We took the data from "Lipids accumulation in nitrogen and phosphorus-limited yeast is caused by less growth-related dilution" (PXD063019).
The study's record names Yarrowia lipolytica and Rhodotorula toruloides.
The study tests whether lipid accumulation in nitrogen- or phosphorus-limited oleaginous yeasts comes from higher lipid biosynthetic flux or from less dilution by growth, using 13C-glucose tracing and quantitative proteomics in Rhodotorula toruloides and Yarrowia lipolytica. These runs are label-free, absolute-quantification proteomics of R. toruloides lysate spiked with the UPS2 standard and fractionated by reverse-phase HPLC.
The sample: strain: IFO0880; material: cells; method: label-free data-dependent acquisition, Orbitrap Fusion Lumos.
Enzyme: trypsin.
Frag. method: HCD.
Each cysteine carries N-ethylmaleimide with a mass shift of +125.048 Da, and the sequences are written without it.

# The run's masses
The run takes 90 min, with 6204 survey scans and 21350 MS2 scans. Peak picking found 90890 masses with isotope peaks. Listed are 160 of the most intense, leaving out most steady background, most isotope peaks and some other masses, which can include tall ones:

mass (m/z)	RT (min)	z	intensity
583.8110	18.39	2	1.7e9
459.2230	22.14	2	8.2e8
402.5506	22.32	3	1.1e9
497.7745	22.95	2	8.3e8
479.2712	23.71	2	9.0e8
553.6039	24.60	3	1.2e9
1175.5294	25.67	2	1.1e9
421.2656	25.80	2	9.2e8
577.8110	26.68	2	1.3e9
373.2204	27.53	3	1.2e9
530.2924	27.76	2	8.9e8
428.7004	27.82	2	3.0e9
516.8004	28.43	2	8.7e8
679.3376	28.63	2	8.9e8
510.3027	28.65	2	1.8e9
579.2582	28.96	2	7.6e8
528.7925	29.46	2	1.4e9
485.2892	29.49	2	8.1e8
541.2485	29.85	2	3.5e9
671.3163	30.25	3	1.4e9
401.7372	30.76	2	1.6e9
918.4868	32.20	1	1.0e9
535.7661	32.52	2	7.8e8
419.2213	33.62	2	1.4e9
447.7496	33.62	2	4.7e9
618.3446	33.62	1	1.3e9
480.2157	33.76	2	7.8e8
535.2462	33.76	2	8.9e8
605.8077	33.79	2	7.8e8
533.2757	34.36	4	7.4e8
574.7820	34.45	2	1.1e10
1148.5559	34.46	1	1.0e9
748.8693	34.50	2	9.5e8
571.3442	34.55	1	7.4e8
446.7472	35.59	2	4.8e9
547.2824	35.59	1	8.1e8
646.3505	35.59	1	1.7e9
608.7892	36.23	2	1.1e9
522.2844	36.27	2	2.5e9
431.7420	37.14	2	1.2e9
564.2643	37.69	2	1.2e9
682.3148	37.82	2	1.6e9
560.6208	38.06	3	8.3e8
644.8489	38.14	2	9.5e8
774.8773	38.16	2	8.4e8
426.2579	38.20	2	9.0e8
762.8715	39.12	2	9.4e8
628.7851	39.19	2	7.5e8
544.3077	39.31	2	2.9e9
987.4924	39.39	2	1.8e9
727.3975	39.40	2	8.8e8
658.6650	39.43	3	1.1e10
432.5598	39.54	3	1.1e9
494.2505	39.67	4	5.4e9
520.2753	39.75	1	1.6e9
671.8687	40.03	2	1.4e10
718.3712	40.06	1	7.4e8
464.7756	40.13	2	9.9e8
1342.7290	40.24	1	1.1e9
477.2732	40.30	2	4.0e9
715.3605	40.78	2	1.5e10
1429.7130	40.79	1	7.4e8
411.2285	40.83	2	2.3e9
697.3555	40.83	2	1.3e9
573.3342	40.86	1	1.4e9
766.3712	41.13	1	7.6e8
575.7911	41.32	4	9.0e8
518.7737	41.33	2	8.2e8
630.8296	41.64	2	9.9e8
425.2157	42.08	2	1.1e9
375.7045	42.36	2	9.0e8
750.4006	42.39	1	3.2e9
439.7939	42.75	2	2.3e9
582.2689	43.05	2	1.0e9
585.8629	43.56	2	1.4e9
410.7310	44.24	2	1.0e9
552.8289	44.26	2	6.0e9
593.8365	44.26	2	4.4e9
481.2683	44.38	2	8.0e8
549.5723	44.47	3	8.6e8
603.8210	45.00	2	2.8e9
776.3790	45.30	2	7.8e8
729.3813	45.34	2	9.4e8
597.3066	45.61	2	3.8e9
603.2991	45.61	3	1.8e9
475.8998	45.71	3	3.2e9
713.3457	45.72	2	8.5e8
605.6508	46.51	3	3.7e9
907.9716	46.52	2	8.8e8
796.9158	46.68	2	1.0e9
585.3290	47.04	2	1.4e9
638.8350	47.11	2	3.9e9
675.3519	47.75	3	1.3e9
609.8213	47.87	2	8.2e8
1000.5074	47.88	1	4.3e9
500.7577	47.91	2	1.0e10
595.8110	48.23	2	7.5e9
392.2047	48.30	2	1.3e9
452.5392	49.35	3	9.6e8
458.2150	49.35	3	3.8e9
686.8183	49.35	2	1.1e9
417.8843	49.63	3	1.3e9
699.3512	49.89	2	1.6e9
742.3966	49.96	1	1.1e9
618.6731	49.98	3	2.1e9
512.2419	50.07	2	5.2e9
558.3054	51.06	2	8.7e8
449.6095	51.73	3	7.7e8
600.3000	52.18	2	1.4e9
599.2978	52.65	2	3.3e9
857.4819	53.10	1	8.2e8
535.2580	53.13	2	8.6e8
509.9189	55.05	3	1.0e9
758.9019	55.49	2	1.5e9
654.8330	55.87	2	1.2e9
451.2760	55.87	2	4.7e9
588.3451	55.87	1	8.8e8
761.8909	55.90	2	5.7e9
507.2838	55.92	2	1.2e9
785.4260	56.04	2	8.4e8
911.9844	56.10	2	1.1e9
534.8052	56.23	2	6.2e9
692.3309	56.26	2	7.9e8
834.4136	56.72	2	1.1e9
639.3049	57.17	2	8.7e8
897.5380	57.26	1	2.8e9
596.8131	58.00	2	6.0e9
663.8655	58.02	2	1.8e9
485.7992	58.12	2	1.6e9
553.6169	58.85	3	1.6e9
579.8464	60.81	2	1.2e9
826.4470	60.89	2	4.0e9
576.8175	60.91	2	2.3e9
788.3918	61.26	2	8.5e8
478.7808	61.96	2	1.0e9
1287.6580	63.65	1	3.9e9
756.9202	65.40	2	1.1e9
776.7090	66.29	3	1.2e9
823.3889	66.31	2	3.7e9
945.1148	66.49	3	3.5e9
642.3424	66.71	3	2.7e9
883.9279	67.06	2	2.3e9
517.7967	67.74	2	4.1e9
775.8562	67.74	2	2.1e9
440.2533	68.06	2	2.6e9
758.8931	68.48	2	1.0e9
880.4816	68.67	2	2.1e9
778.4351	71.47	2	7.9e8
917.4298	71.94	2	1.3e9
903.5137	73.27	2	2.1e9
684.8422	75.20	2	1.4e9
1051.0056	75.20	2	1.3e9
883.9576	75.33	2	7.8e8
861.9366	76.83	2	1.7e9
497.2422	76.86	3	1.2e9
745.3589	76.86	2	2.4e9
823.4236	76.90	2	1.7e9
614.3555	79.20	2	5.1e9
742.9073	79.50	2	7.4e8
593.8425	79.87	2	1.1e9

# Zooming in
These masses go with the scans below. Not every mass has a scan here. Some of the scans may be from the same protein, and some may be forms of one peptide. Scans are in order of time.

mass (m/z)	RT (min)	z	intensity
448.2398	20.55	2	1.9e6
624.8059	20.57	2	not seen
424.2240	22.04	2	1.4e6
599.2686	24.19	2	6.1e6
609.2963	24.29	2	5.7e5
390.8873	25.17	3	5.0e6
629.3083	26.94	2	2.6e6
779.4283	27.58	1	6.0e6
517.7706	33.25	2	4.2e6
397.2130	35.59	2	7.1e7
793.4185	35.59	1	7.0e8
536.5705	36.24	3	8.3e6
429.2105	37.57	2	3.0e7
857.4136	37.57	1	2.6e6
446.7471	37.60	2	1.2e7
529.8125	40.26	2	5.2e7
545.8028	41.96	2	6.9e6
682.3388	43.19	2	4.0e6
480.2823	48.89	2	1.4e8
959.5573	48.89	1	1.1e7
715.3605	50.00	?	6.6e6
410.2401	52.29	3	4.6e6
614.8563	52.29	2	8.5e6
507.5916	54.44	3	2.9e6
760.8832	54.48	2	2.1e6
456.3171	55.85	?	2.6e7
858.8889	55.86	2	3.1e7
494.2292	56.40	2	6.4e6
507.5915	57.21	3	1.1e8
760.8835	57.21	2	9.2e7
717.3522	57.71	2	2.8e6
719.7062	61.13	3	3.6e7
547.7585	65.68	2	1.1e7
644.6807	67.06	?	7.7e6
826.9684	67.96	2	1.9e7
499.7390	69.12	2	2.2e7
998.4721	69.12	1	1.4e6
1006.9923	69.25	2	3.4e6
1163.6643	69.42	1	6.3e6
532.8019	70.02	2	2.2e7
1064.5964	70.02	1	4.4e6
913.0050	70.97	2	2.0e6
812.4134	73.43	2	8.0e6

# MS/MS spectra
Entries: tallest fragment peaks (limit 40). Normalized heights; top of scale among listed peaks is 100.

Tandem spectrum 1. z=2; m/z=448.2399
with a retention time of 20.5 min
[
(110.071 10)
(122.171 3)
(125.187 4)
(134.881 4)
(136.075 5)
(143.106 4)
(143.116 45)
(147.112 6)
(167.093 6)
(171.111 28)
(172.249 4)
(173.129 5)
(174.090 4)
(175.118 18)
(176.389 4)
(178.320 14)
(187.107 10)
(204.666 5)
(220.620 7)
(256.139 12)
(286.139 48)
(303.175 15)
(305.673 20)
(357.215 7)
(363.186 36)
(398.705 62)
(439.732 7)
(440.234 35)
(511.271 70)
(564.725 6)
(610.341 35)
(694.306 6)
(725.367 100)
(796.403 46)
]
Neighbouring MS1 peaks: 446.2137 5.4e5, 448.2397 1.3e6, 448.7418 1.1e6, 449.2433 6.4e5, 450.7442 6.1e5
Proposed peptide: no confident match

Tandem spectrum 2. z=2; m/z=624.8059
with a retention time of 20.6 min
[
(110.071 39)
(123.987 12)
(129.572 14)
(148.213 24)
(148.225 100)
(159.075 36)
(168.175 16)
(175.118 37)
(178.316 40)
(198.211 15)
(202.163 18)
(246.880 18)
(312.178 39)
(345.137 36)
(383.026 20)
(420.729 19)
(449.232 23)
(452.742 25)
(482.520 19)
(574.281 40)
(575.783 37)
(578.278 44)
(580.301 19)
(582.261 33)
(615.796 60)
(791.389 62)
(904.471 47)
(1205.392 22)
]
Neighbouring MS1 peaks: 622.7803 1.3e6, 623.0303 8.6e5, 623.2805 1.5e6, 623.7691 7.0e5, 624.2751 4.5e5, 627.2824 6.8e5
Proposed peptide: TGADLNVEHHR
Estimated confidence: 99%
Protein: Glycosyltransferase family 90 protein (Rt10032_c09g3965, A0A511KHV0)
Explained peaks:
110.071 imm(H)
159.075 b2
175.118 y1
312.178 y2
345.137 b4
449.232 y3
452.742 y7²⁺
574.281 y10²⁺
578.278 y4
615.796 precursor-H2O²⁺
791.389 y6
904.471 y7

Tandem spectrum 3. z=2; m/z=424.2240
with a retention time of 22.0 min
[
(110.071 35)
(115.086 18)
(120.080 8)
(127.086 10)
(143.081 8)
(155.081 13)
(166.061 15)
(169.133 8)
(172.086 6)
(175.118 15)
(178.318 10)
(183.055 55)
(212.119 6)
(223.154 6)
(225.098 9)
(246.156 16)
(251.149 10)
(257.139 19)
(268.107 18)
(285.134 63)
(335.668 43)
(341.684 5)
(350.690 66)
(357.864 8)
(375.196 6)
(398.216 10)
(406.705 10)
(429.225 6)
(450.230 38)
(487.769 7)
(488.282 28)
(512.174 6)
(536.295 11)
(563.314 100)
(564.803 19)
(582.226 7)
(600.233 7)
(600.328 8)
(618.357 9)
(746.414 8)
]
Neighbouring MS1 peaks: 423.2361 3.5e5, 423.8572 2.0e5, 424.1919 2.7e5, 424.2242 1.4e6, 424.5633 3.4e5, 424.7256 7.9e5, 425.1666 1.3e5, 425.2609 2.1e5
Proposed peptide: FHLSSTR
Estimated confidence: 65%
Protein: 18S rRNA factor 2 (RHTO0S_08e07338g, A0A061BAC7), if the peptide is right
Explained peaks:
110.071 imm(H)
120.080 imm(F)
175.118 y1
223.154 internal HL-CO
251.149 internal HL
257.139 a2
285.134 b2
341.684 y6-H2O²⁺
350.690 y6²⁺
398.216 b3
450.230 y4
563.314 y5

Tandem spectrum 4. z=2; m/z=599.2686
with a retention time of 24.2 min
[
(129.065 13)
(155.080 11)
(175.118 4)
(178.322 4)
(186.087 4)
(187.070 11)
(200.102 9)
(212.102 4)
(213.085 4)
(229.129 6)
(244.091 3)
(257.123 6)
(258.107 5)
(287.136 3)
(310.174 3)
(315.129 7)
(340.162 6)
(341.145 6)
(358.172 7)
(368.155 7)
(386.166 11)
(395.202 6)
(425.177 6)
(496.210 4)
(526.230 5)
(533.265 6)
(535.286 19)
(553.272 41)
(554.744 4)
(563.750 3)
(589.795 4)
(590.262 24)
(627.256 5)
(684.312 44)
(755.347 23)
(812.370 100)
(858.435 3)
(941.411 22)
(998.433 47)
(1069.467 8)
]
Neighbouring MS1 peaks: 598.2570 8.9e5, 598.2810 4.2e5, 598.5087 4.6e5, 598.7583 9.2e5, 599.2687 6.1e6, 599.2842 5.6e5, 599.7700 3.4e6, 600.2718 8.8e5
Proposed peptide: AGAGEGAMGTGYR
Estimated confidence: 99%
Protein: Uncharacterized protein (FGENESH: predicted gene_11.322, A0A0K3CNC1)
Explained peaks:
129.065 b2
175.118 y1
186.087 internal GAG
187.070 internal GE
200.102 b3
229.129 a4
244.091 internal GEG
257.123 b4
258.107 internal AGE
315.129 internal GAGE
358.172 a5
368.155 b5-H2O
386.166 b5
395.202 y3
425.177 b6-H2O
496.210 b7-H2O
526.230 y11-H2O²⁺
553.272 y5
554.744 y12-H2O²⁺
563.750 y12²⁺
590.262 precursor-H2O²⁺
627.256 b8-H2O
684.312 y6
755.347 y7
812.370 y8
941.411 y9
998.433 y10
1069.467 y11

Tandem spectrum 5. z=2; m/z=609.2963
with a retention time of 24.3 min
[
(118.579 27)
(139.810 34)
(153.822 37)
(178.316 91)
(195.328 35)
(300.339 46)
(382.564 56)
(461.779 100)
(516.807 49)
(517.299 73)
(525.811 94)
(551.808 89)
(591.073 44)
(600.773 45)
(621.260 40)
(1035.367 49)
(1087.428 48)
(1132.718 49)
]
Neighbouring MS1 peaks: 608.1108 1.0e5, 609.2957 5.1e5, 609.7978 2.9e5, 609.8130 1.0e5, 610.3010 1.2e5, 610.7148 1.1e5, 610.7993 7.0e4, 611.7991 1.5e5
Proposed peptide: not identified

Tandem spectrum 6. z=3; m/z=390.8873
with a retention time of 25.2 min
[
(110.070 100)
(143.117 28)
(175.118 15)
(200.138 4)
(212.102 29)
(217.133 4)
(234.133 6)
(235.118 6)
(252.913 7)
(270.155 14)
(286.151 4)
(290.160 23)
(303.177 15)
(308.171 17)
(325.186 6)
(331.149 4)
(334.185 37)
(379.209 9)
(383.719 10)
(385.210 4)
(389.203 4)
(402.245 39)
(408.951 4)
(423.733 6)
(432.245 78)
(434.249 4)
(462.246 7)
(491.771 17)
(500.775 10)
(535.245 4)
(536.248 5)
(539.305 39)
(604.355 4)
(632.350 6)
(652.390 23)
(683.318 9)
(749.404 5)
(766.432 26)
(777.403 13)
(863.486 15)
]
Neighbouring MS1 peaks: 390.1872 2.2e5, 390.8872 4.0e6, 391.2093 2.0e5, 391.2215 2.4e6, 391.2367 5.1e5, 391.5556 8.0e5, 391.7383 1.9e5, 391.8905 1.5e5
Proposed peptide: GLHPNIHVQR
Estimated confidence: 99%
Protein: Phospholipase D1 (AAT19DRAFT_14023, A0A2T0AAG6)
Explained peaks:
110.070 imm(H)
143.117 a2
175.118 y1
212.102 internal PN
235.118 internal HP
270.155 y4²⁺
286.151 y2-NH3
290.160 b3-H2O
303.177 y2
308.171 b3
325.186 internal PNI
334.185 y8³⁺
383.719 y6²⁺
385.210 b7²⁺
402.245 y3
423.733 y7-NH3²⁺
432.245 y7²⁺
462.246 internal LHPN
500.775 y8²⁺
539.305 y4
604.355 a6
632.350 b6
652.390 y5
749.404 y6-NH3
766.432 y6
863.486 y7

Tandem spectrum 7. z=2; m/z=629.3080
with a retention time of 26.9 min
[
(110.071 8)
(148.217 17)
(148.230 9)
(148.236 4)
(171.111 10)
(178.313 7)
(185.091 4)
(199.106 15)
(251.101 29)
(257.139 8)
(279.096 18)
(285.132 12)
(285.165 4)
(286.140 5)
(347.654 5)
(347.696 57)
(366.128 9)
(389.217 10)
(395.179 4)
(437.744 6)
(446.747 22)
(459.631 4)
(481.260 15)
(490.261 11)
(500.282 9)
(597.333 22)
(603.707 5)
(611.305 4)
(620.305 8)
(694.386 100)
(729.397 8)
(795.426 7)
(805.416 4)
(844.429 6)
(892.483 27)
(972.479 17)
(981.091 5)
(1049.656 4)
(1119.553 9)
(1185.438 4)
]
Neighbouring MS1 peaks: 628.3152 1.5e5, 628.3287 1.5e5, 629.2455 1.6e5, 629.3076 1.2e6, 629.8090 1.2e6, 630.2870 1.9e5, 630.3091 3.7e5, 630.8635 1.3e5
Proposed peptide: DYSPTPPPAQGK
Estimated confidence: 99%
Protein: BY PROTMAP: gi|472587294|gb|EMS24793.1| Sec1 family protein [Rhodosporidium toruloides NP11] gi|647401221|emb|CDR47304.1| RHTO0S14e01970g1_1 [Rhodosporidium toruloides] (FGENESH: predicted gene_2.581, A0A0K3CEC5)
Explained peaks:
171.111 internal PT-CO
185.091 internal SP
199.106 internal PT
251.101 a2
279.096 b2
286.140 internal SPT
347.696 y7²⁺
366.128 b3
389.217 y8-H2O²⁺
437.744 y9-H2O²⁺
446.747 y9²⁺
481.260 y10-H2O²⁺
490.261 y10²⁺
500.282 y5
597.333 y6
620.305 precursor-H2O²⁺
694.386 y7
795.426 y8
892.483 y9

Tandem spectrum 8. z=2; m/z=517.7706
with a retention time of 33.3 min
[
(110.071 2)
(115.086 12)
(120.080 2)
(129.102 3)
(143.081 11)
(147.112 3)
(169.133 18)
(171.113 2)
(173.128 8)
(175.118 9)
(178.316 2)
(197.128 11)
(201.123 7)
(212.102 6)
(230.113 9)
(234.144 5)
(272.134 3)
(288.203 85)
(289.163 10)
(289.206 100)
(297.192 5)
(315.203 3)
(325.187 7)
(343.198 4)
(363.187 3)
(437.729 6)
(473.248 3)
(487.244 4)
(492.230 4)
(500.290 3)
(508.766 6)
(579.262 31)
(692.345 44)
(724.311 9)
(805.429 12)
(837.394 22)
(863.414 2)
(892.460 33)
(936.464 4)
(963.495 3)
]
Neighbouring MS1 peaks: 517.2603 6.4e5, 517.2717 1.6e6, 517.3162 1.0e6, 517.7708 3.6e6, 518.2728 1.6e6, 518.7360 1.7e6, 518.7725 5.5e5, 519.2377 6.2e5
Proposed peptide: AASLLSEESK
Estimated confidence: 99%
Protein: Splicing factor YJU2 (FGENESH: predicted gene_5.350, A0A0K3CB15)
Explained peaks:
115.086 a2
129.102 y1-H2O
143.081 b2
147.112 y1
212.102 b3-H2O
230.113 b3
234.144 y2
315.203 a4
325.187 b4-H2O
343.198 b4
363.187 y3
437.729 y8-H2O²⁺
473.248 y9-H2O²⁺
492.230 y4
508.766 precursor-H2O²⁺
579.262 y5
692.345 y6
805.429 y7
892.460 y8
963.495 y9

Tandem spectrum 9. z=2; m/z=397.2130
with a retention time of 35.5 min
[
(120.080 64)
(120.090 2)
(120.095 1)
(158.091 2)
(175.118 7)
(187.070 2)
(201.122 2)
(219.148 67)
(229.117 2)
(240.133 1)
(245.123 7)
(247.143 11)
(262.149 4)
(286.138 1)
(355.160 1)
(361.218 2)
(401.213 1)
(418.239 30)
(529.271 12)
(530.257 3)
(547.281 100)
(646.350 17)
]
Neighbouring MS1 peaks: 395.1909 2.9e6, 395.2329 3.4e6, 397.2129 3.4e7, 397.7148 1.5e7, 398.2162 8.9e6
Proposed peptide: FVEGVSR
Estimated confidence: 99%
Protein: Glycosyltransferase family 90 protein (Rt10032_c09g3965, A0A511KHV0)
Explained peaks:
120.080 imm(F)
158.091 y1-NH3
175.118 y1
187.070 internal EG
201.122 internal VE-CO
219.148 a2
229.117 internal VE
245.123 y2-NH3
247.143 b2
262.149 y2
286.138 internal VEG
361.218 y3
401.213 y4-NH3
418.239 y4
529.271 y5-H2O
530.257 y5-NH3
547.281 y5
646.350 y6

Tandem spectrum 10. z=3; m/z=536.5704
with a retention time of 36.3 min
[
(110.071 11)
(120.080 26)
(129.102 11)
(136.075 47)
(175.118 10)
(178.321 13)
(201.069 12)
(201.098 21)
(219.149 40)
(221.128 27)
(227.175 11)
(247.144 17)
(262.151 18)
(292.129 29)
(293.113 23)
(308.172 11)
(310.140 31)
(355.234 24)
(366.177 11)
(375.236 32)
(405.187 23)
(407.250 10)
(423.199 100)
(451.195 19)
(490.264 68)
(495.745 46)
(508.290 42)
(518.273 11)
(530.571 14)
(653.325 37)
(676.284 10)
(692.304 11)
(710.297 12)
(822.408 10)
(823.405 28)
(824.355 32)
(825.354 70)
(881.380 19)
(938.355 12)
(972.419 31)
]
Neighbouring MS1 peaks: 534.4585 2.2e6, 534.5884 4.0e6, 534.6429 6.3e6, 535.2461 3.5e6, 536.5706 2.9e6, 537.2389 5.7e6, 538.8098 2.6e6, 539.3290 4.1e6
Proposed peptide: QKPEEDCYDISR
Estimated confidence: 99%
Protein: BY PROTMAP: gi|472587294|gb|EMS24793.1| Sec1 family protein [Rhodosporidium toruloides NP11] gi|647401221|emb|CDR47304.1| RHTO0S14e01970g1_1 [Rhodosporidium toruloides] (FGENESH: predicted gene_2.581, A0A0K3CEC5)
Explained peaks:
120.080 b2-H2O²⁺
136.075 imm(Y)
175.118 y1
262.151 y2
375.236 y3
490.264 y4
530.571 precursor-H2O³⁺
653.325 y5
676.284 y10²⁺
710.297 b6-NH3
881.380 y6
938.355 b7-NH3

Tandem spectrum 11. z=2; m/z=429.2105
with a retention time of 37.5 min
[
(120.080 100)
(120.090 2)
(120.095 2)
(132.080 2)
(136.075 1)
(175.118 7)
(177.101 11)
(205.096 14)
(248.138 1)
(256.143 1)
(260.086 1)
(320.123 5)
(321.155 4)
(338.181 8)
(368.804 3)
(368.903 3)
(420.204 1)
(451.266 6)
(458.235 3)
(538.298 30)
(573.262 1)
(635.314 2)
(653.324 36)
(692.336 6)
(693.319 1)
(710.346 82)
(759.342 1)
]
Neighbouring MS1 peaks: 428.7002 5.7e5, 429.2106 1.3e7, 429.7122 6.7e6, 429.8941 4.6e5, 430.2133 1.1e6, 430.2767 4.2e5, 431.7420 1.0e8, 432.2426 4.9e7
Proposed peptide: FGDSLYR
Estimated confidence: 99%
Protein: BY PROTMAP: gi|342321539|gb|EGU13472.1| GTP binding protein 4 [Rhodotorula glutinis ATCC 204091] (FGENESH: predicted gene_8.279, A0A0K3CHX8)
Explained peaks:
120.080 imm(F)
136.075 imm(Y)
175.118 y1
177.101 a2
205.096 b2
260.086 internal GDS
320.123 b3
321.155 y2-NH3
338.181 y2
420.204 precursor-H2O²⁺
451.266 y3
538.298 y4
635.314 y5-H2O
653.324 y5
692.336 y6-H2O
693.319 y6-NH3
710.346 y6

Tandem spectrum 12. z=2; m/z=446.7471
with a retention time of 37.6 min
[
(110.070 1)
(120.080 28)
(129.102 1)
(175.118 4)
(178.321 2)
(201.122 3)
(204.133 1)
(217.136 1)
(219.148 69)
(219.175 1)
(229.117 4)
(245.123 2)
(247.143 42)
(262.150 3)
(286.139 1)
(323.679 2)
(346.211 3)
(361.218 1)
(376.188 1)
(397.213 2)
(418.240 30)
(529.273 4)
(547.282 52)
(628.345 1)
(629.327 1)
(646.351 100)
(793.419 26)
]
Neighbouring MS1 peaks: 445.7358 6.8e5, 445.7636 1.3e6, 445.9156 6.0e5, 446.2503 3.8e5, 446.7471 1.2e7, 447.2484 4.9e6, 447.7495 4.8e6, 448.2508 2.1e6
Compared with scan 9, this peptide measures about 99.07 Da heavier. Shared peaks include scan 9's y1, y2, y3, y4, y5 and y6. Shifted by that mass: that scan's b2 to 346.211 (b3 here).
Proposed peptide: VFVEGVSR
Estimated confidence: 99%
Protein: Glycosyltransferase family 90 protein (Rt10032_c09g3965, A0A511KHV0)
Explained peaks:
120.080 imm(F)
175.118 y1
201.122 internal VE-CO
219.148 a2
229.117 internal VE
245.123 y2-NH3
247.143 b2
262.150 y2
286.139 internal VEG
323.679 y6²⁺
346.211 b3
361.218 y3
376.188 internal FVE
397.213 y7²⁺
418.240 y4
529.273 y5-H2O
547.282 y5
628.345 y6-H2O
629.327 y6-NH3
646.351 y6
793.419 y7

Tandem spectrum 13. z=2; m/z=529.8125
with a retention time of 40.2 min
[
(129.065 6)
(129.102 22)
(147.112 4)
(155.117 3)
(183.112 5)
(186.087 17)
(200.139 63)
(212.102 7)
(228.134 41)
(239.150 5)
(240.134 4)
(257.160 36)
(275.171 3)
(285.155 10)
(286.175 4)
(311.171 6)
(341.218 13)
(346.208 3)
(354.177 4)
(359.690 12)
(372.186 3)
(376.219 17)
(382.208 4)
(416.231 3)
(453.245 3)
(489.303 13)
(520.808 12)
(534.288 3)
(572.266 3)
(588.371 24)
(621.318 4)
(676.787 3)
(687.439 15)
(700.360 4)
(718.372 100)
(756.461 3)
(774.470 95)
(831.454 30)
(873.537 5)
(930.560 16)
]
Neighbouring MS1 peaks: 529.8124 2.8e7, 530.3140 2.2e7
Proposed peptide: GAGVSVVITQK
Estimated confidence: 99%
Protein: Proteasome subunit alpha type (AAT19DRAFT_14178, A0A2T0AB00)
Explained peaks:
129.065 b2
129.102 y1-H2O
147.112 y1
186.087 b3
228.134 internal AGV
257.160 y2-H2O
275.171 y2
285.155 b4
286.175 y5-NH3²⁺
354.177 b5-H2O
372.186 b5
376.219 y3
453.245 b6-H2O
489.303 y4
520.808 precursor-H2O²⁺
588.371 y5
687.439 y6
756.461 y7-H2O
774.470 y7
873.537 y8
930.560 y9

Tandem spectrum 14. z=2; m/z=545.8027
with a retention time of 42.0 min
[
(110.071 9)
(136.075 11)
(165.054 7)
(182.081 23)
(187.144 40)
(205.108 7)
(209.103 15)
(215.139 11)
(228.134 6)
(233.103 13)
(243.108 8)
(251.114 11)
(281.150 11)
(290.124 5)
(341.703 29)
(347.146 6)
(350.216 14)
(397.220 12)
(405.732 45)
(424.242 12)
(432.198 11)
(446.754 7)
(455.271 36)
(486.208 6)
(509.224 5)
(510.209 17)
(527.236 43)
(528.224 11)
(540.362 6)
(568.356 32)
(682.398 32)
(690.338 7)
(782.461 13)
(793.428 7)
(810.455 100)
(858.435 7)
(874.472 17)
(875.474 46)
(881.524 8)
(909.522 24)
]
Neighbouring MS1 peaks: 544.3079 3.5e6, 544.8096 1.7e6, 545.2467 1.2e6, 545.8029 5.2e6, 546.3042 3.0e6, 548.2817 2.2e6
Proposed peptide: RIANINQVY
Estimated confidence: 99%
Protein: Proteasome subunit alpha type (AAT19DRAFT_14178, A0A2T0AB00)
Explained peaks:
136.075 imm(Y)
182.081 y1
228.134 internal NI
243.108 internal NQ
281.150 y2
341.703 b6²⁺
397.220 b7-NH3²⁺
405.732 b7²⁺
446.754 b8-NH3²⁺
455.271 b4
540.362 a5
568.356 b5
682.398 b6
782.461 a7
793.428 b7-NH3
810.455 b7
881.524 a8
909.522 b8

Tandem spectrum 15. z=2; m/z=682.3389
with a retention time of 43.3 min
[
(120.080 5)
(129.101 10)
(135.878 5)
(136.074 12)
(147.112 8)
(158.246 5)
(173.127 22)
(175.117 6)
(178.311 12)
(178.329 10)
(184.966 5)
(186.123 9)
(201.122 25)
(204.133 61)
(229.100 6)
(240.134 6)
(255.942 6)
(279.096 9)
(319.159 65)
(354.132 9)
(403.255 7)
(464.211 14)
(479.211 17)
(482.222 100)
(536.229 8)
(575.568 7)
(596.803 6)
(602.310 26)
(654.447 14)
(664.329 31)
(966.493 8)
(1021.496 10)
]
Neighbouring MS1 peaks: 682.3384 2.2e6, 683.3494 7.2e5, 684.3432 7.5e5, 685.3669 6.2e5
Proposed peptide: none found

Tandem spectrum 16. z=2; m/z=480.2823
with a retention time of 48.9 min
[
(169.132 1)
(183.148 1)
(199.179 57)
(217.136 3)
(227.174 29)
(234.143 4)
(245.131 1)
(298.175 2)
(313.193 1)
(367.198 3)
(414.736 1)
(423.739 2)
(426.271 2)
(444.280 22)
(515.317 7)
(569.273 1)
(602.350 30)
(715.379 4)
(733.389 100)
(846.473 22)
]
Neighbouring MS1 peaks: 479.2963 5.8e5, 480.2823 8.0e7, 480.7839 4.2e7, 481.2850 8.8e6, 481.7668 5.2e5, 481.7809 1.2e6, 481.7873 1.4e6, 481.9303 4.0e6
Proposed peptide: ILMSAPLSK
Estimated confidence: 99%
Protein: Glycosyltransferase family 90 protein (Rt10032_c09g3965, A0A511KHV0)
Explained peaks:
199.179 a2
217.136 internal LM-CO
227.174 b2
234.143 y2
245.131 internal LM
298.175 internal PLS
367.198 y7²⁺
414.736 y8-H2O²⁺
423.739 y8²⁺
426.271 y4-H2O
444.280 y4
515.317 y5
602.350 y6
715.379 y7-H2O
733.389 y7
846.473 y8

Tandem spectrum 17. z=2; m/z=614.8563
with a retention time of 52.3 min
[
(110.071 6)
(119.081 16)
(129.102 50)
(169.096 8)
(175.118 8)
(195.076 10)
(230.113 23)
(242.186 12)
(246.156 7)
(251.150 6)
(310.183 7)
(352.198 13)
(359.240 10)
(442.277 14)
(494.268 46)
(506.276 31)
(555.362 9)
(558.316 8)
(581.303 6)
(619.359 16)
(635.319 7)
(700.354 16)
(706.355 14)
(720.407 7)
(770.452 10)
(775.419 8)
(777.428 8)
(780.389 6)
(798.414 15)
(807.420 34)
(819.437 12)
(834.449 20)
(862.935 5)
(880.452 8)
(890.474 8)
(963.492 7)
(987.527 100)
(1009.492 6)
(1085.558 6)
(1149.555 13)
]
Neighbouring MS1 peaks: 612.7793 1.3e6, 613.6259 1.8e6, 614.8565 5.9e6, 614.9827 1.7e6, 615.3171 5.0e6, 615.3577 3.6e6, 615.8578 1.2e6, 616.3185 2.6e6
Proposed peptide: IKPAIASLMER
Estimated confidence: 99%
Protein: BY PROTMAP: gi|342319659|gb|EGU11606.1| WD-repeat-containing protein [Rhodotorula glutinis ATCC 204091] (FGENESH: predicted gene_6.259, A0A0K3CJV1)
Explained peaks:
175.118 y1
242.186 b2
494.268 y9²⁺
558.316 y10²⁺
635.319 y5
706.355 y6
819.437 y7
890.474 y8
987.527 y9
Apparently also in the isolation window: TQTLHLGEEGGTIM(+15.99)IAR/3 at m/z 614.98, with b2 230.113, y2 246.156, y3 359.240, y4 506.276, b5 581.303, y5 619.359, y6 720.407, y7 777.428, y8 834.449, b8 880.452, y9 963.492, b9 1009.492, y11 1149.555

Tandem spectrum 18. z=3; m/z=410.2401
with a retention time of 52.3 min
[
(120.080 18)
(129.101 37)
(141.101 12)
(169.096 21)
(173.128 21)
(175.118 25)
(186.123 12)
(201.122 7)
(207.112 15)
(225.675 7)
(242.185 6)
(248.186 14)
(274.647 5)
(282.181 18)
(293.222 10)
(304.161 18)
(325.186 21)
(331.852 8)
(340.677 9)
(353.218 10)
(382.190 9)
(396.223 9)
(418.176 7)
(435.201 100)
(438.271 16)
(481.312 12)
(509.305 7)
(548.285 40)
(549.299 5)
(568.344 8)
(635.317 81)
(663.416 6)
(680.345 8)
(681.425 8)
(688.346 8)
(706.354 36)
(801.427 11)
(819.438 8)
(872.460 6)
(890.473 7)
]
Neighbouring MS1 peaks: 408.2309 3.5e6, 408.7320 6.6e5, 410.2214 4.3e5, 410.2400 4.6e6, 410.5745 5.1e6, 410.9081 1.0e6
Same neutral mass as scan 17, in a different charge state and at about the same time. Recurring here: that scan's b2, y1, y5, y6, y7 and y8.
Proposed peptide: IKPAIASLMER
Estimated confidence: 99%
Protein: BY PROTMAP: gi|342319659|gb|EGU11606.1| WD-repeat-containing protein [Rhodotorula glutinis ATCC 204091] (FGENESH: predicted gene_6.259, A0A0K3CJV1)
Explained peaks:
141.101 internal PA-CO
169.096 internal PA
173.128 internal SL-CO
175.118 y1
201.122 internal SL
242.185 b2
274.647 y4²⁺
282.181 internal PAI
304.161 y2
353.218 internal PAIA
418.176 y3-NH3
435.201 y3
548.285 y4
635.317 y5
663.416 b7-H2O
681.425 b7
688.346 y6-H2O
706.354 y6
801.427 y7-H2O
819.438 y7
872.460 y8-H2O
890.473 y8

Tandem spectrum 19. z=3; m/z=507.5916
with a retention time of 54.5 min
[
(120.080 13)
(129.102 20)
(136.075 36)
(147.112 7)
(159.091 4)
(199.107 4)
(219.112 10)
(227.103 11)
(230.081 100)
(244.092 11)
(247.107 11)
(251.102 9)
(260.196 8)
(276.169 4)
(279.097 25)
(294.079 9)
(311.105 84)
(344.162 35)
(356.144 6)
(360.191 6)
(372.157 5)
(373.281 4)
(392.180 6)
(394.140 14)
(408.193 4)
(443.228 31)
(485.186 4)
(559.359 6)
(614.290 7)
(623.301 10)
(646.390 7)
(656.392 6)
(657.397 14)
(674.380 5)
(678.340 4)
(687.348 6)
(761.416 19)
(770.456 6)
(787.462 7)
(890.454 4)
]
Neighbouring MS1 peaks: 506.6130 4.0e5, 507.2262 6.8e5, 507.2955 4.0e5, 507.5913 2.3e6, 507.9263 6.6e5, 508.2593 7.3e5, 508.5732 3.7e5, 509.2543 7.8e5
Proposed peptide: FKPEEEDSWILK
Estimated confidence: 99%
Protein: BY PROTMAP: gi|647401991|emb|CDR48298.1| RHTO0S17e00672g1_1 [Rhodosporidium toruloides] (FGENESH: predicted gene_13.122, A0A0K3CT76)
Explained peaks:
120.080 imm(F)
129.102 y1-H2O
147.112 y1
159.091 imm(W)
260.196 y2
276.169 b2
373.281 y3
559.359 y4
623.301 y10²⁺
646.390 y5
678.340 y11-H2O²⁺
687.348 y11²⁺
761.416 y6
890.454 y7

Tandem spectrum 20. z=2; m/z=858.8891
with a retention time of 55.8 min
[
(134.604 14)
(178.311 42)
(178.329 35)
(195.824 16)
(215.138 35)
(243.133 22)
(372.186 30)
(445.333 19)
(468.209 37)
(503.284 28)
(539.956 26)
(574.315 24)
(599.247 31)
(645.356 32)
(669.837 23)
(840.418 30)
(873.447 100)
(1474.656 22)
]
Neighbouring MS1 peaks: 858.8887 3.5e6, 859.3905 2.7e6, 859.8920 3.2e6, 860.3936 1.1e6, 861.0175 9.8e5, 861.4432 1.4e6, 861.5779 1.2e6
Proposed peptide: LEEEDNNPMAALENK
Estimated confidence: 90%
Protein: Splicing factor YJU2 (FGENESH: predicted gene_5.350, A0A0K3CB15)
Explained peaks:
215.138 a2
243.133 b2
372.186 y3-H2O
503.284 y4
574.315 y5
645.356 y6
873.447 y8
1474.656 y13

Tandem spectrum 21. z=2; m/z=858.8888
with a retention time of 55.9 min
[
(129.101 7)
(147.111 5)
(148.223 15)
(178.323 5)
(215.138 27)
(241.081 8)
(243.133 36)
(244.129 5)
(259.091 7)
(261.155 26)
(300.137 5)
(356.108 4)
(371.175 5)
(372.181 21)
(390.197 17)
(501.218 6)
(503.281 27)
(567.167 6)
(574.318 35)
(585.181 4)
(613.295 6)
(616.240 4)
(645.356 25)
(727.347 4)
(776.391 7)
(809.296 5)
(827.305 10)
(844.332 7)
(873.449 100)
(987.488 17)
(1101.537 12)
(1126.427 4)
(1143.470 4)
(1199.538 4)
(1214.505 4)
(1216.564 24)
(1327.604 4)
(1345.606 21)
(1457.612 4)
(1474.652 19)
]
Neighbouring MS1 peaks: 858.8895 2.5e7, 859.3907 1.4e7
Same precursor as scan 20 and at about the same time. Recurring here: that scan's b2, y4, y5, y6, y8 and y13.
Proposed peptide: LEEEDNNPMAALENK
Estimated confidence: 99%
Protein: Splicing factor YJU2 (FGENESH: predicted gene_5.350, A0A0K3CB15)
Explained peaks:
129.101 y1-H2O
147.111 y1
215.138 a2
241.081 internal EE-H2O
243.133 b2
244.129 y2-NH3
259.091 internal EE
261.155 y2
300.137 internal PMA
371.175 internal PMAA
372.181 b3
390.197 y3
501.218 b4
503.281 y4
574.318 y5
616.240 b5
645.356 y6
776.391 y7
827.305 b7-NH3
844.332 b7
873.449 y8
987.488 y9
1101.537 y10
1126.427 b10-NH3
1143.470 b10
1199.538 y11-NH3
1214.505 b11
1216.564 y11
1327.604 b12
1345.606 y12
1457.612 y13-NH3
1474.652 y13

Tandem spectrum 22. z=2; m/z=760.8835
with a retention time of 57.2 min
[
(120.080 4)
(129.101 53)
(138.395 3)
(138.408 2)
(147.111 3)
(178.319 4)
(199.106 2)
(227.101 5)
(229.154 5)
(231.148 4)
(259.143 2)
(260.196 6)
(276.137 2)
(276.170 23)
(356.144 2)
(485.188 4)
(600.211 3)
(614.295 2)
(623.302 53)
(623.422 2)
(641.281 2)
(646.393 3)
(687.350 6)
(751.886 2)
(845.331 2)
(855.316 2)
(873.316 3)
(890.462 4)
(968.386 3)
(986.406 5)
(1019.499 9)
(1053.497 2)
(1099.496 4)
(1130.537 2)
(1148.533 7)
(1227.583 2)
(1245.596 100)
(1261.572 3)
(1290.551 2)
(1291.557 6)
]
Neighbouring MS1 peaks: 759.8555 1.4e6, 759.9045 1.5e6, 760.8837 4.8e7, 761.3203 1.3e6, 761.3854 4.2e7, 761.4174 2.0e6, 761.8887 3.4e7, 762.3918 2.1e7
Same neutral mass as scan 19, at another charge, but 3 min later. Shared peaks include scan 19's b2, y1, y2, y5, y7, y10²⁺ and y11²⁺.
Proposed peptide: FKPEEEDSWILK
Estimated confidence: 99%
Protein: BY PROTMAP: gi|647401991|emb|CDR48298.1| RHTO0S17e00672g1_1 [Rhodosporidium toruloides] (FGENESH: predicted gene_13.122, A0A0K3CT76)
Explained peaks:
120.080 imm(F)
129.101 y1-H2O
147.111 y1
199.106 internal PE-CO
227.101 internal PE
259.143 b2-NH3
260.196 y2
276.170 b2
356.144 internal PEE
485.188 internal PEEE
600.211 internal PEEED
614.295 y10-H2O²⁺
623.302 y10²⁺
646.393 y5
687.350 y11²⁺
751.886 precursor-H2O²⁺
890.462 y7
1019.499 y8
1130.537 y9-H2O
1148.533 y9
1227.583 y10-H2O
1245.596 y10
1261.572 b10

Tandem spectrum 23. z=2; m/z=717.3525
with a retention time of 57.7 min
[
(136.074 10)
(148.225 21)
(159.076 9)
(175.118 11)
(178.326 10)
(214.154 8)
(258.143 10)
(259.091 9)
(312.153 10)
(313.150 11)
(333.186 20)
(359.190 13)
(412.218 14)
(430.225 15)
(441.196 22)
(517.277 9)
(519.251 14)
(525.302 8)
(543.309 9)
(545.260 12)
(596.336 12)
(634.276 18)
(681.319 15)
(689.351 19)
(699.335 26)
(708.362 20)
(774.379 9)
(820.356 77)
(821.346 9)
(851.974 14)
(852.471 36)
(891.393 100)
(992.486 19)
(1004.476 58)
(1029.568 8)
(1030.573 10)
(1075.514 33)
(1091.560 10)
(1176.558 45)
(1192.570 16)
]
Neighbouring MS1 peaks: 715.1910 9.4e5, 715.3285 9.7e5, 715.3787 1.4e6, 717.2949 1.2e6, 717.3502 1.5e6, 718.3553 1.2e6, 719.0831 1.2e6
Proposed peptide: TGVTALAWDADGTR
Estimated confidence: 99%
Protein: BY PROTMAP: gi|342319659|gb|EGU11606.1| WD-repeat-containing protein [Rhodotorula glutinis ATCC 204091] (FGENESH: predicted gene_6.259, A0A0K3CJV1)
Explained peaks:
159.076 b2
175.118 y1
258.143 b3
333.186 y3
359.190 b4
412.218 b5-H2O
430.225 b5
519.251 y5
525.302 b6-H2O
543.309 b6
596.336 b7-H2O
634.276 y6
820.356 y7
891.393 y8
1004.476 y9
1075.514 y10
1176.558 y11

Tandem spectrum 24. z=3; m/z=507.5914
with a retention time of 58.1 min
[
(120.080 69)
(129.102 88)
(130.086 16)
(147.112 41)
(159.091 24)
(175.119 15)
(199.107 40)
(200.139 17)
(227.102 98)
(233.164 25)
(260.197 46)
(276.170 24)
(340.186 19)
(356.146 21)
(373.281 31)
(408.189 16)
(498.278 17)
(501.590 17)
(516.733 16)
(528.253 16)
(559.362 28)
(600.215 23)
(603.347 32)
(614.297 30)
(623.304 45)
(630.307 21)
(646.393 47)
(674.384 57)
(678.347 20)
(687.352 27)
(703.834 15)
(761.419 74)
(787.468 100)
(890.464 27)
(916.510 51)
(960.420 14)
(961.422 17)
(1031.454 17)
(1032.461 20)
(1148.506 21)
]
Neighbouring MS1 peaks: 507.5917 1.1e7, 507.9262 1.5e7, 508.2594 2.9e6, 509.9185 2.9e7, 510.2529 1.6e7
Same neutral mass as scan 22, in a different charge state. Shared peaks include that scan's b2, y1, y2, y5, y7, y10²⁺ and y11²⁺.
Proposed peptide: FKPEEEDSWILK
Estimated confidence: 99%
Protein: BY PROTMAP: gi|647401991|emb|CDR48298.1| RHTO0S17e00672g1_1 [Rhodosporidium toruloides] (FGENESH: predicted gene_13.122, A0A0K3CT76)
Explained peaks:
120.080 imm(F)
129.102 y1-H2O
130.086 y1-NH3
147.112 y1
159.091 imm(W)
199.107 internal PE-CO
227.102 internal PE
260.197 y2
276.170 b2
356.146 internal PEE
373.281 y3
501.590 precursor-H2O³⁺
559.362 y4
600.215 internal PEEED
614.297 y10-H2O²⁺
623.304 y10²⁺
646.393 y5
678.347 y11-H2O²⁺
687.352 y11²⁺
761.419 y6
890.464 y7

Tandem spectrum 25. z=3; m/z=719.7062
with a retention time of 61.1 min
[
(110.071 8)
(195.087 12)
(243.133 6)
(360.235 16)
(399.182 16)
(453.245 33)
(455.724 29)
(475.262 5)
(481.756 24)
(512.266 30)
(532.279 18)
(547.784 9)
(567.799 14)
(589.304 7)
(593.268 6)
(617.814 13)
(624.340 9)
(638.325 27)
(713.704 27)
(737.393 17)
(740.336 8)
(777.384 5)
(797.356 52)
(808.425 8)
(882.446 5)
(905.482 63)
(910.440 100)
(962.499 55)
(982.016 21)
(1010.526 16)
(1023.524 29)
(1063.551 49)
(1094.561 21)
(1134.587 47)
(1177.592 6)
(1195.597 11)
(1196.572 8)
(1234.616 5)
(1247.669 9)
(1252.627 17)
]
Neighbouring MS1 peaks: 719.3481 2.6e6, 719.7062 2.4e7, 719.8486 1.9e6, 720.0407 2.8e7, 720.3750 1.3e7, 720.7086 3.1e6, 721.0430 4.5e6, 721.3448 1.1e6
Proposed peptide: HGPTEAFGLIATGPAVYDGRK
Estimated confidence: 99%
Protein: BY PROTMAP: gi|342319659|gb|EGU11606.1| WD-repeat-containing protein [Rhodotorula glutinis ATCC 204091] (FGENESH: predicted gene_6.259, A0A0K3CJV1)
Explained peaks:
110.071 imm(H)
195.087 b2
360.235 y3
399.182 b8²⁺
453.245 y8²⁺
455.724 b9²⁺
475.262 y4
481.756 y9²⁺
512.266 b10²⁺
532.279 y10²⁺
547.784 b11²⁺
567.799 y11²⁺
589.304 b12-H2O²⁺
593.268 b6
617.814 b13-H2O²⁺
624.340 y12²⁺
638.325 y5
713.704 precursor-H2O³⁺
737.393 y6
740.336 b7
797.356 b8
808.425 y7
882.446 a9
905.482 y8
910.440 b9
962.499 y9
982.016 y19²⁺
1010.526 y20²⁺
1023.524 b10
1063.551 y10
1094.561 b11
1134.587 y11
1177.592 b12-H2O
1234.616 b13-H2O
1247.669 y12
1252.627 b13

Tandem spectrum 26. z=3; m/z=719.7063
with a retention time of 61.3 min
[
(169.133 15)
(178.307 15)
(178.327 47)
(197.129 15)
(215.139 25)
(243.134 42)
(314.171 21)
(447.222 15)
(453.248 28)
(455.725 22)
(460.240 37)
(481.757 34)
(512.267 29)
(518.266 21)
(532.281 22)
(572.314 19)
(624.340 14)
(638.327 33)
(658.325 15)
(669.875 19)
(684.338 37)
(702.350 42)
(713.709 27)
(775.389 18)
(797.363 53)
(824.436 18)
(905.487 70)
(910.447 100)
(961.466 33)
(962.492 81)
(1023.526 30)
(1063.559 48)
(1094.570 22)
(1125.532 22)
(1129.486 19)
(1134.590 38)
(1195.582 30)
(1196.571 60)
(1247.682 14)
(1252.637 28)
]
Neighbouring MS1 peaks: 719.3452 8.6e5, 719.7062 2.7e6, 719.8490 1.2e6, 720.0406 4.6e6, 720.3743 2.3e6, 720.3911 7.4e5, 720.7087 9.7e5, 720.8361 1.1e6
Same precursor as scan 25 and at about the same time. The peaks in common include scan 25's y8, y8²⁺, y9²⁺, y10, y10²⁺, y11, y12 and y12²⁺.
Proposed peptide: HGPTEAFGLIATGPAVYDGRK
Estimated confidence: 90%
Protein: BY PROTMAP: gi|342319659|gb|EGU11606.1| WD-repeat-containing protein [Rhodotorula glutinis ATCC 204091] (FGENESH: predicted gene_6.259, A0A0K3CJV1)
Explained peaks:
453.248 y8²⁺
455.725 b9²⁺
481.757 y9²⁺
512.267 b10²⁺
532.281 y10²⁺
624.340 y12²⁺
638.327 y5
713.709 precursor-H2O³⁺
797.363 b8
905.487 y8
910.447 b9
1023.526 b10
1063.559 y10
1094.570 b11
1134.590 y11
1247.682 y12
1252.637 b13

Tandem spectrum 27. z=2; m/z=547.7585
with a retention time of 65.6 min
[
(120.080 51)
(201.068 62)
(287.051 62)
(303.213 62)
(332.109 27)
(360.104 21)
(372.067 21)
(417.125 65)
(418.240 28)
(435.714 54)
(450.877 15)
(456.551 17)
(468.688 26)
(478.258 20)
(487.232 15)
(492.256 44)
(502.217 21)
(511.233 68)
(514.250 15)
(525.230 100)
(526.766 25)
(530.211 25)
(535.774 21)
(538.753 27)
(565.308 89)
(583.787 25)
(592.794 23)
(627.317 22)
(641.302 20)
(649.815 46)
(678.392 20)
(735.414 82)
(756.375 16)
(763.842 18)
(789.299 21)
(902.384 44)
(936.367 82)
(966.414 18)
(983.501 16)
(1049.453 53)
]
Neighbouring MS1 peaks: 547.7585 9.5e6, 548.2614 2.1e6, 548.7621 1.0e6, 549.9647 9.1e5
Proposed peptide: CMGLFDRK
Estimated confidence: 99%
Protein: BY PROTMAP: gi|472587294|gb|EMS24793.1| Sec1 family protein [Rhodosporidium toruloides NP11] gi|647401221|emb|CDR47304.1| RHTO0S14e01970g1_1 [Rhodosporidium toruloides] (FGENESH: predicted gene_2.581, A0A0K3CEC5)
Explained peaks:
120.080 imm(F)
201.068 a1
303.213 y2
332.109 a2
360.104 b2
417.125 b3
418.240 y3
502.217 a4
530.211 b4
538.753 precursor-H2O²⁺
565.308 y4
678.392 y5
735.414 y6

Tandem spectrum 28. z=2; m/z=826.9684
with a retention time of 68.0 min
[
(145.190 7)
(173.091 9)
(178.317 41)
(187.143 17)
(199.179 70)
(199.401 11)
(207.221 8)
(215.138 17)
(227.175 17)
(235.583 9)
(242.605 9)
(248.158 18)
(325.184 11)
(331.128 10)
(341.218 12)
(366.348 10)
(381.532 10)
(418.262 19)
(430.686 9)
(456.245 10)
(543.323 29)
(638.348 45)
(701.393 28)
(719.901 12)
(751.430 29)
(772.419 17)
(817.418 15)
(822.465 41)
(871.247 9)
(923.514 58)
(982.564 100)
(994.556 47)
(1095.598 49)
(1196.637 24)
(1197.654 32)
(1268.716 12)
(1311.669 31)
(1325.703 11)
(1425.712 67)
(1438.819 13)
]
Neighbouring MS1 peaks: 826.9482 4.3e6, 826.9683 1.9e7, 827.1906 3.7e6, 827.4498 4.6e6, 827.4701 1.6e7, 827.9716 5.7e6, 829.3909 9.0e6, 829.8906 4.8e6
Proposed peptide: TILGATNPLASAPGTIR
Estimated confidence: 99%
Protein: Nucleoside diphosphate kinase (FGENESH: predicted gene_7.522, A0A0K3CM94)
Explained peaks:
187.143 a2
215.138 b2
325.184 internal NPL
543.323 y5
701.393 y7
719.901 y15²⁺
772.419 y8
982.564 y10
1197.654 y12
1325.703 y14
Apparently also in the isolation window: LINDTTATALGYGITK/2 at m/z 826.45, with b2 227.175, y2 248.158, b3 341.218, y4 418.262, b4 456.245, y6 638.348, y7 751.430, y8 822.465, y9 923.514, y10 994.556, y11 1095.598, y13 1311.669, y14 1425.712

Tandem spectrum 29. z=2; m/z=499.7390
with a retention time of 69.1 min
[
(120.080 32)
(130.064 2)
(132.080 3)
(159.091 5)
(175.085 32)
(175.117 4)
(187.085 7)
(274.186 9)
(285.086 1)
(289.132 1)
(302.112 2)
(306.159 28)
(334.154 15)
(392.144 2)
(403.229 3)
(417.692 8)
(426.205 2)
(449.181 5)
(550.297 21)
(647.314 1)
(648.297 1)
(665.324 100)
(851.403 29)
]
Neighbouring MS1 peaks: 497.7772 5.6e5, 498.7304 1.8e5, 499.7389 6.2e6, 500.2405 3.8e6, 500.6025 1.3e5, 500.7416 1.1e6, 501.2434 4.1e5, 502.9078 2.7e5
Proposed peptide: FWDFEVR
Estimated confidence: 99%
Protein: BY PROTMAP: gi|342319659|gb|EGU11606.1| WD-repeat-containing protein [Rhodotorula glutinis ATCC 204091] (FGENESH: predicted gene_6.259, A0A0K3CJV1)
Explained peaks:
120.080 imm(F)
159.091 imm(W)
175.117 y1
274.186 y2
302.112 internal WD
306.159 a2
334.154 b2
392.144 internal DFE
403.229 y3
417.692 y6-NH3²⁺
426.205 y6²⁺
449.181 b3
550.297 y4
647.314 y5-H2O
648.297 y5-NH3
665.324 y5
851.403 y6

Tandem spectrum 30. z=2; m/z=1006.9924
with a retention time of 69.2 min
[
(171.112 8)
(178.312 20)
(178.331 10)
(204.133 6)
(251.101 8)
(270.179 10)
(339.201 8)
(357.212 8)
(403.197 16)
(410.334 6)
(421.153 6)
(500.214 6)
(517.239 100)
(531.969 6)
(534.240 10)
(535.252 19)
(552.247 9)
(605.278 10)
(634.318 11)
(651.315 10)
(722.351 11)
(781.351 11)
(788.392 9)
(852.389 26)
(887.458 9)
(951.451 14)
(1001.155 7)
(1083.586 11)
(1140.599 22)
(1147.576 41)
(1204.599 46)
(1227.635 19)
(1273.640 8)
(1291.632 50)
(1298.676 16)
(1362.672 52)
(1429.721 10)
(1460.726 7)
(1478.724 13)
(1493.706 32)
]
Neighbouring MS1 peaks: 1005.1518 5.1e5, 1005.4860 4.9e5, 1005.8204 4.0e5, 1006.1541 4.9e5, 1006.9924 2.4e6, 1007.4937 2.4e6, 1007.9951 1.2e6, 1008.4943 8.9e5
Proposed peptide: GLVSYMASGPVVAM(+15.99)VW(+15.99)EGK
Estimated confidence: 75%
Protein: Nucleoside diphosphate kinase (FGENESH: predicted gene_7.522, A0A0K3CM94), if the peptide is right
Explained peaks:
171.112 b2
204.133 y2
251.101 internal SY
270.179 b3
339.201 b4-H2O
357.212 b4
517.239 y4-H2O
535.252 y4
634.318 y5
651.315 b6
722.351 b7
781.351 y6
788.392 y7-CH4SO
852.389 y7
887.458 y8-CH4SO
951.451 y8
1140.599 y11-CH4SO
1147.576 y10
1204.599 y11
1227.635 y12-CH4SO
1291.632 y12
1298.676 y13-CH4SO
1362.672 y13
1460.726 b15-H2O
1478.724 b15
1493.706 y14

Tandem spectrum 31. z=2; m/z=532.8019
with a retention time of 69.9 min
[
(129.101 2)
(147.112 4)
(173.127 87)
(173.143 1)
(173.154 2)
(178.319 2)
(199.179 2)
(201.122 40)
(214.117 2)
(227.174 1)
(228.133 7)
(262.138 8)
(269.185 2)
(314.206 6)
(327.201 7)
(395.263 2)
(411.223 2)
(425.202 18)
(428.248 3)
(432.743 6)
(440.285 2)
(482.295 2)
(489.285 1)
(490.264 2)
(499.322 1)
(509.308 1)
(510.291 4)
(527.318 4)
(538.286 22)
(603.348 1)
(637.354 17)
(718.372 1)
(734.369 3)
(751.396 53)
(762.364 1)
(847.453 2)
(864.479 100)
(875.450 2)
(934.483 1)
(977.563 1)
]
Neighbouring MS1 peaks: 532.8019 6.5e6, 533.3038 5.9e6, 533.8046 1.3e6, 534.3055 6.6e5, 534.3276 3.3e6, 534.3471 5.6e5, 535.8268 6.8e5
Proposed peptide: SLLNVLYDK
Estimated confidence: 99%
Protein: BY PROTMAP: gi|342321539|gb|EGU13472.1| GTP binding protein 4 [Rhodotorula glutinis ATCC 204091] (FGENESH: predicted gene_8.279, A0A0K3CHX8)
Explained peaks:
129.101 y1-H2O
147.112 y1
173.127 a2
199.179 internal LL-CO
201.122 b2
214.117 internal NV
227.174 internal LL
228.133 internal LN
262.138 y2
314.206 b3
327.201 internal LNV
411.223 b4-NH3
425.202 y3
428.248 b4
432.743 y7²⁺
440.285 internal LLNV
489.285 y8²⁺
490.264 internal NVLY
499.322 a5
509.308 b5-H2O
510.291 b5-NH3
527.318 b5
538.286 y4
637.354 y5
734.369 y6-NH3
751.396 y6
847.453 y7-NH3
864.479 y7
977.563 y8

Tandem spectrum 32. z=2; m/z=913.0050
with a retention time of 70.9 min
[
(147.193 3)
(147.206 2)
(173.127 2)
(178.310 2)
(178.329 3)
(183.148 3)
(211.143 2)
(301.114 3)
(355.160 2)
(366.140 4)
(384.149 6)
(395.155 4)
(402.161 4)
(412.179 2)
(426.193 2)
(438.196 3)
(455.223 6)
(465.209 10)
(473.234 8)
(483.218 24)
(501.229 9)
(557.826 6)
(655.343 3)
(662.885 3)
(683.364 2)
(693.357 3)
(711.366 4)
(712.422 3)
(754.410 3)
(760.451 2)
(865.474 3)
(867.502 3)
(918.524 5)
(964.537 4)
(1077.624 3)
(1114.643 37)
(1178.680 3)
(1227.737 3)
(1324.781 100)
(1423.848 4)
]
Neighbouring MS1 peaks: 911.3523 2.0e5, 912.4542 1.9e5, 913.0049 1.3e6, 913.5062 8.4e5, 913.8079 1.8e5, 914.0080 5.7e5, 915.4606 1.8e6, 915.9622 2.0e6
Proposed peptide: GN(+0.98)GATVPIPVSASNVVITK
Estimated confidence: 85%
Protein: Glycosyltransferase family 90 protein (Rt10032_c09g3965, A0A511KHV0)
Explained peaks:
183.148 internal PI-CO
211.143 internal PI
301.114 b4
384.149 b5-H2O
402.161 b5
473.234 a6
483.218 b6-H2O
501.229 b6
557.826 y11²⁺
693.357 b8-H2O
711.366 b8
712.422 y14²⁺
760.451 y7
918.524 y9
1114.643 y11
1227.737 y12
1324.781 y13
1423.848 y14

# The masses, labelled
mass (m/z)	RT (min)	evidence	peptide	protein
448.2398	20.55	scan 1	no label	-
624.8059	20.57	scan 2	TGADLNVEHHR	Glycosyltransferase family 90 protein (A0A511KHV0)
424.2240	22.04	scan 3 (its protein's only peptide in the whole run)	FHLSSTR (uncertain)	18S rRNA factor 2 (A0A061BAC7), if the peptide is right (rests on one peptide)
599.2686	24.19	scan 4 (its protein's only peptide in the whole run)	AGAGEGAMGTGYR	Uncharacterized protein (A0A0K3CNC1) (rests on one peptide)
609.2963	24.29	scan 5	no label	-
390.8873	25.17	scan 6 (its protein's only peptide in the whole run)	GLHPNIHVQR	Phospholipase D1 (A0A2T0AAG6) (rests on one peptide)
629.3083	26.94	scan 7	DYSPTPPPAQGK	BY PROTMAP: gi|472587294|gb|EMS24793.1| Sec1 family protein [Rhodosporidium toruloides NP11] gi|647401221|emb|CDR47304.1| RHTO0S14e01970g1_1 [Rhodosporidium toruloides] (A0A0K3CEC5)
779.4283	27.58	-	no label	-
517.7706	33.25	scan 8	AASLLSEESK	Splicing factor YJU2 (A0A0K3CB15)
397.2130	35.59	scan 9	FVEGVSR	Glycosyltransferase family 90 protein (A0A511KHV0)
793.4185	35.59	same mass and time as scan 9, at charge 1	FVEGVSR	Glycosyltransferase family 90 protein (A0A511KHV0)
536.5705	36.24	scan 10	QKPEEDCYDISR	BY PROTMAP: gi|472587294|gb|EMS24793.1| Sec1 family protein [Rhodosporidium toruloides NP11] gi|647401221|emb|CDR47304.1| RHTO0S14e01970g1_1 [Rhodosporidium toruloides] (A0A0K3CEC5)
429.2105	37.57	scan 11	FGDSLYR	BY PROTMAP: gi|342321539|gb|EGU13472.1| GTP binding protein 4 [Rhodotorula glutinis ATCC 204091] (A0A0K3CHX8)
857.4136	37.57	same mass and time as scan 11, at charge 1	FGDSLYR	BY PROTMAP: gi|342321539|gb|EGU13472.1| GTP binding protein 4 [Rhodotorula glutinis ATCC 204091] (A0A0K3CHX8)
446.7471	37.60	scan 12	VFVEGVSR	Glycosyltransferase family 90 protein (A0A511KHV0)
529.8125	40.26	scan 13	GAGVSVVITQK	Proteasome subunit alpha type (A0A2T0AB00)
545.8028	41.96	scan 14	RIANINQVY	Proteasome subunit alpha type (A0A2T0AB00)
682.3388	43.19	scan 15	no label	-
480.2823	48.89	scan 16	ILMSAPLSK	Glycosyltransferase family 90 protein (A0A511KHV0)
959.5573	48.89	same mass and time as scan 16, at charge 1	ILMSAPLSK	Glycosyltransferase family 90 protein (A0A511KHV0)
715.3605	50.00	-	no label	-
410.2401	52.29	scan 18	IKPAIASLMER	BY PROTMAP: gi|342319659|gb|EGU11606.1| WD-repeat-containing protein [Rhodotorula glutinis ATCC 204091] (A0A0K3CJV1)
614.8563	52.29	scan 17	IKPAIASLMER	BY PROTMAP: gi|342319659|gb|EGU11606.1| WD-repeat-containing protein [Rhodotorula glutinis ATCC 204091] (A0A0K3CJV1)
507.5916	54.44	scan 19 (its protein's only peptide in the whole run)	FKPEEEDSWILK	BY PROTMAP: gi|647401991|emb|CDR48298.1| RHTO0S17e00672g1_1 [Rhodosporidium toruloides] (A0A0K3CT76) (rests on one peptide)
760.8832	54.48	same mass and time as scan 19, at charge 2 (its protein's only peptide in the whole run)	FKPEEEDSWILK	BY PROTMAP: gi|647401991|emb|CDR48298.1| RHTO0S17e00672g1_1 [Rhodosporidium toruloides] (A0A0K3CT76) (rests on one peptide)
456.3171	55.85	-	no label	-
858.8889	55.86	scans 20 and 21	LEEEDNNPMAALENK	Splicing factor YJU2 (A0A0K3CB15)
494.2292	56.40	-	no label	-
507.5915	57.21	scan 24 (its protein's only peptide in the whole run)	FKPEEEDSWILK	BY PROTMAP: gi|647401991|emb|CDR48298.1| RHTO0S17e00672g1_1 [Rhodosporidium toruloides] (A0A0K3CT76) (rests on one peptide)
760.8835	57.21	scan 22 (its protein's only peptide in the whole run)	FKPEEEDSWILK	BY PROTMAP: gi|647401991|emb|CDR48298.1| RHTO0S17e00672g1_1 [Rhodosporidium toruloides] (A0A0K3CT76) (rests on one peptide)
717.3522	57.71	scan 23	TGVTALAWDADGTR	BY PROTMAP: gi|342319659|gb|EGU11606.1| WD-repeat-containing protein [Rhodotorula glutinis ATCC 204091] (A0A0K3CJV1)
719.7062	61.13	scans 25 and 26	HGPTEAFGLIATGPAVYDGRK	BY PROTMAP: gi|342319659|gb|EGU11606.1| WD-repeat-containing protein [Rhodotorula glutinis ATCC 204091] (A0A0K3CJV1)
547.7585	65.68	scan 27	CMGLFDRK	BY PROTMAP: gi|472587294|gb|EMS24793.1| Sec1 family protein [Rhodosporidium toruloides NP11] gi|647401221|emb|CDR47304.1| RHTO0S14e01970g1_1 [Rhodosporidium toruloides] (A0A0K3CEC5)
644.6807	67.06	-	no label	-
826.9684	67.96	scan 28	TILGATNPLASAPGTIR	Nucleoside diphosphate kinase (A0A0K3CM94)
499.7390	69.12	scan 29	FWDFEVR	BY PROTMAP: gi|342319659|gb|EGU11606.1| WD-repeat-containing protein [Rhodotorula glutinis ATCC 204091] (A0A0K3CJV1)
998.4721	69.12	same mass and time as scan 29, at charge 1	FWDFEVR	BY PROTMAP: gi|342319659|gb|EGU11606.1| WD-repeat-containing protein [Rhodotorula glutinis ATCC 204091] (A0A0K3CJV1)
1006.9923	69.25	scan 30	GLVSYMASGPVVAM(+15.99)VW(+15.99)EGK (uncertain)	Nucleoside diphosphate kinase (A0A0K3CM94), if the peptide is right
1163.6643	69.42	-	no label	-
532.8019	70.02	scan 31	SLLNVLYDK	BY PROTMAP: gi|342321539|gb|EGU13472.1| GTP binding protein 4 [Rhodotorula glutinis ATCC 204091] (A0A0K3CHX8)
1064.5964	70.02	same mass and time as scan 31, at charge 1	SLLNVLYDK	BY PROTMAP: gi|342321539|gb|EGU13472.1| GTP binding protein 4 [Rhodotorula glutinis ATCC 204091] (A0A0K3CHX8)
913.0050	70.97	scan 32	GN(+0.98)GATVPIPVSASNVVITK	Glycosyltransferase family 90 protein (A0A511KHV0)
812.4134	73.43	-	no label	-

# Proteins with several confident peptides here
- Scans 2, 9, 12, 16 and 32: 5 peptides of Glycosyltransferase family 90 protein (Rt10032_c09g3965, A0A511KHV0). These scans cover residues 25-33, 76-83, 86-104 and 552-562 of its 772 residues.
- Scans 7, 10 and 27: 3 peptides of BY PROTMAP: gi|472587294|gb|EMS24793.1| Sec1 family protein [Rhodosporidium toruloides NP11] gi|647401221|emb|CDR47304.1| RHTO0S14e01970g1_1 [Rhodosporidium toruloides] (FGENESH: predicted gene_2.581, A0A0K3CEC5). These scans cover residues 85-96, 393-400 and 504-515 of its 750 residues.
- Scans 8, 20 and 21: 2 peptides of Splicing factor YJU2 (FGENESH: predicted gene_5.350, A0A0K3CB15). These scans cover residues 126-140 and 282-291 of its 323 residues.
- Scans 11 and 31: 2 peptides of BY PROTMAP: gi|342321539|gb|EGU13472.1| GTP binding protein 4 [Rhodotorula glutinis ATCC 204091] (FGENESH: predicted gene_8.279, A0A0K3CHX8). These scans cover residues 81-89 and 119-125 of its 1007 residues.
- Scans 13 and 14: 2 peptides of Proteasome subunit alpha type (AAT19DRAFT_14178, A0A2T0AB00). These scans cover residues 41-51 and 114-122 of its 249 residues.
- Scans 17, 18, 23, 25, 26 and 29: 4 peptides of BY PROTMAP: gi|342319659|gb|EGU11606.1| WD-repeat-containing protein [Rhodotorula glutinis ATCC 204091] (FGENESH: predicted gene_6.259, A0A0K3CJV1). These scans cover residues 7-27, 100-113, 564-570 and 1414-1424 of its 2125 residues.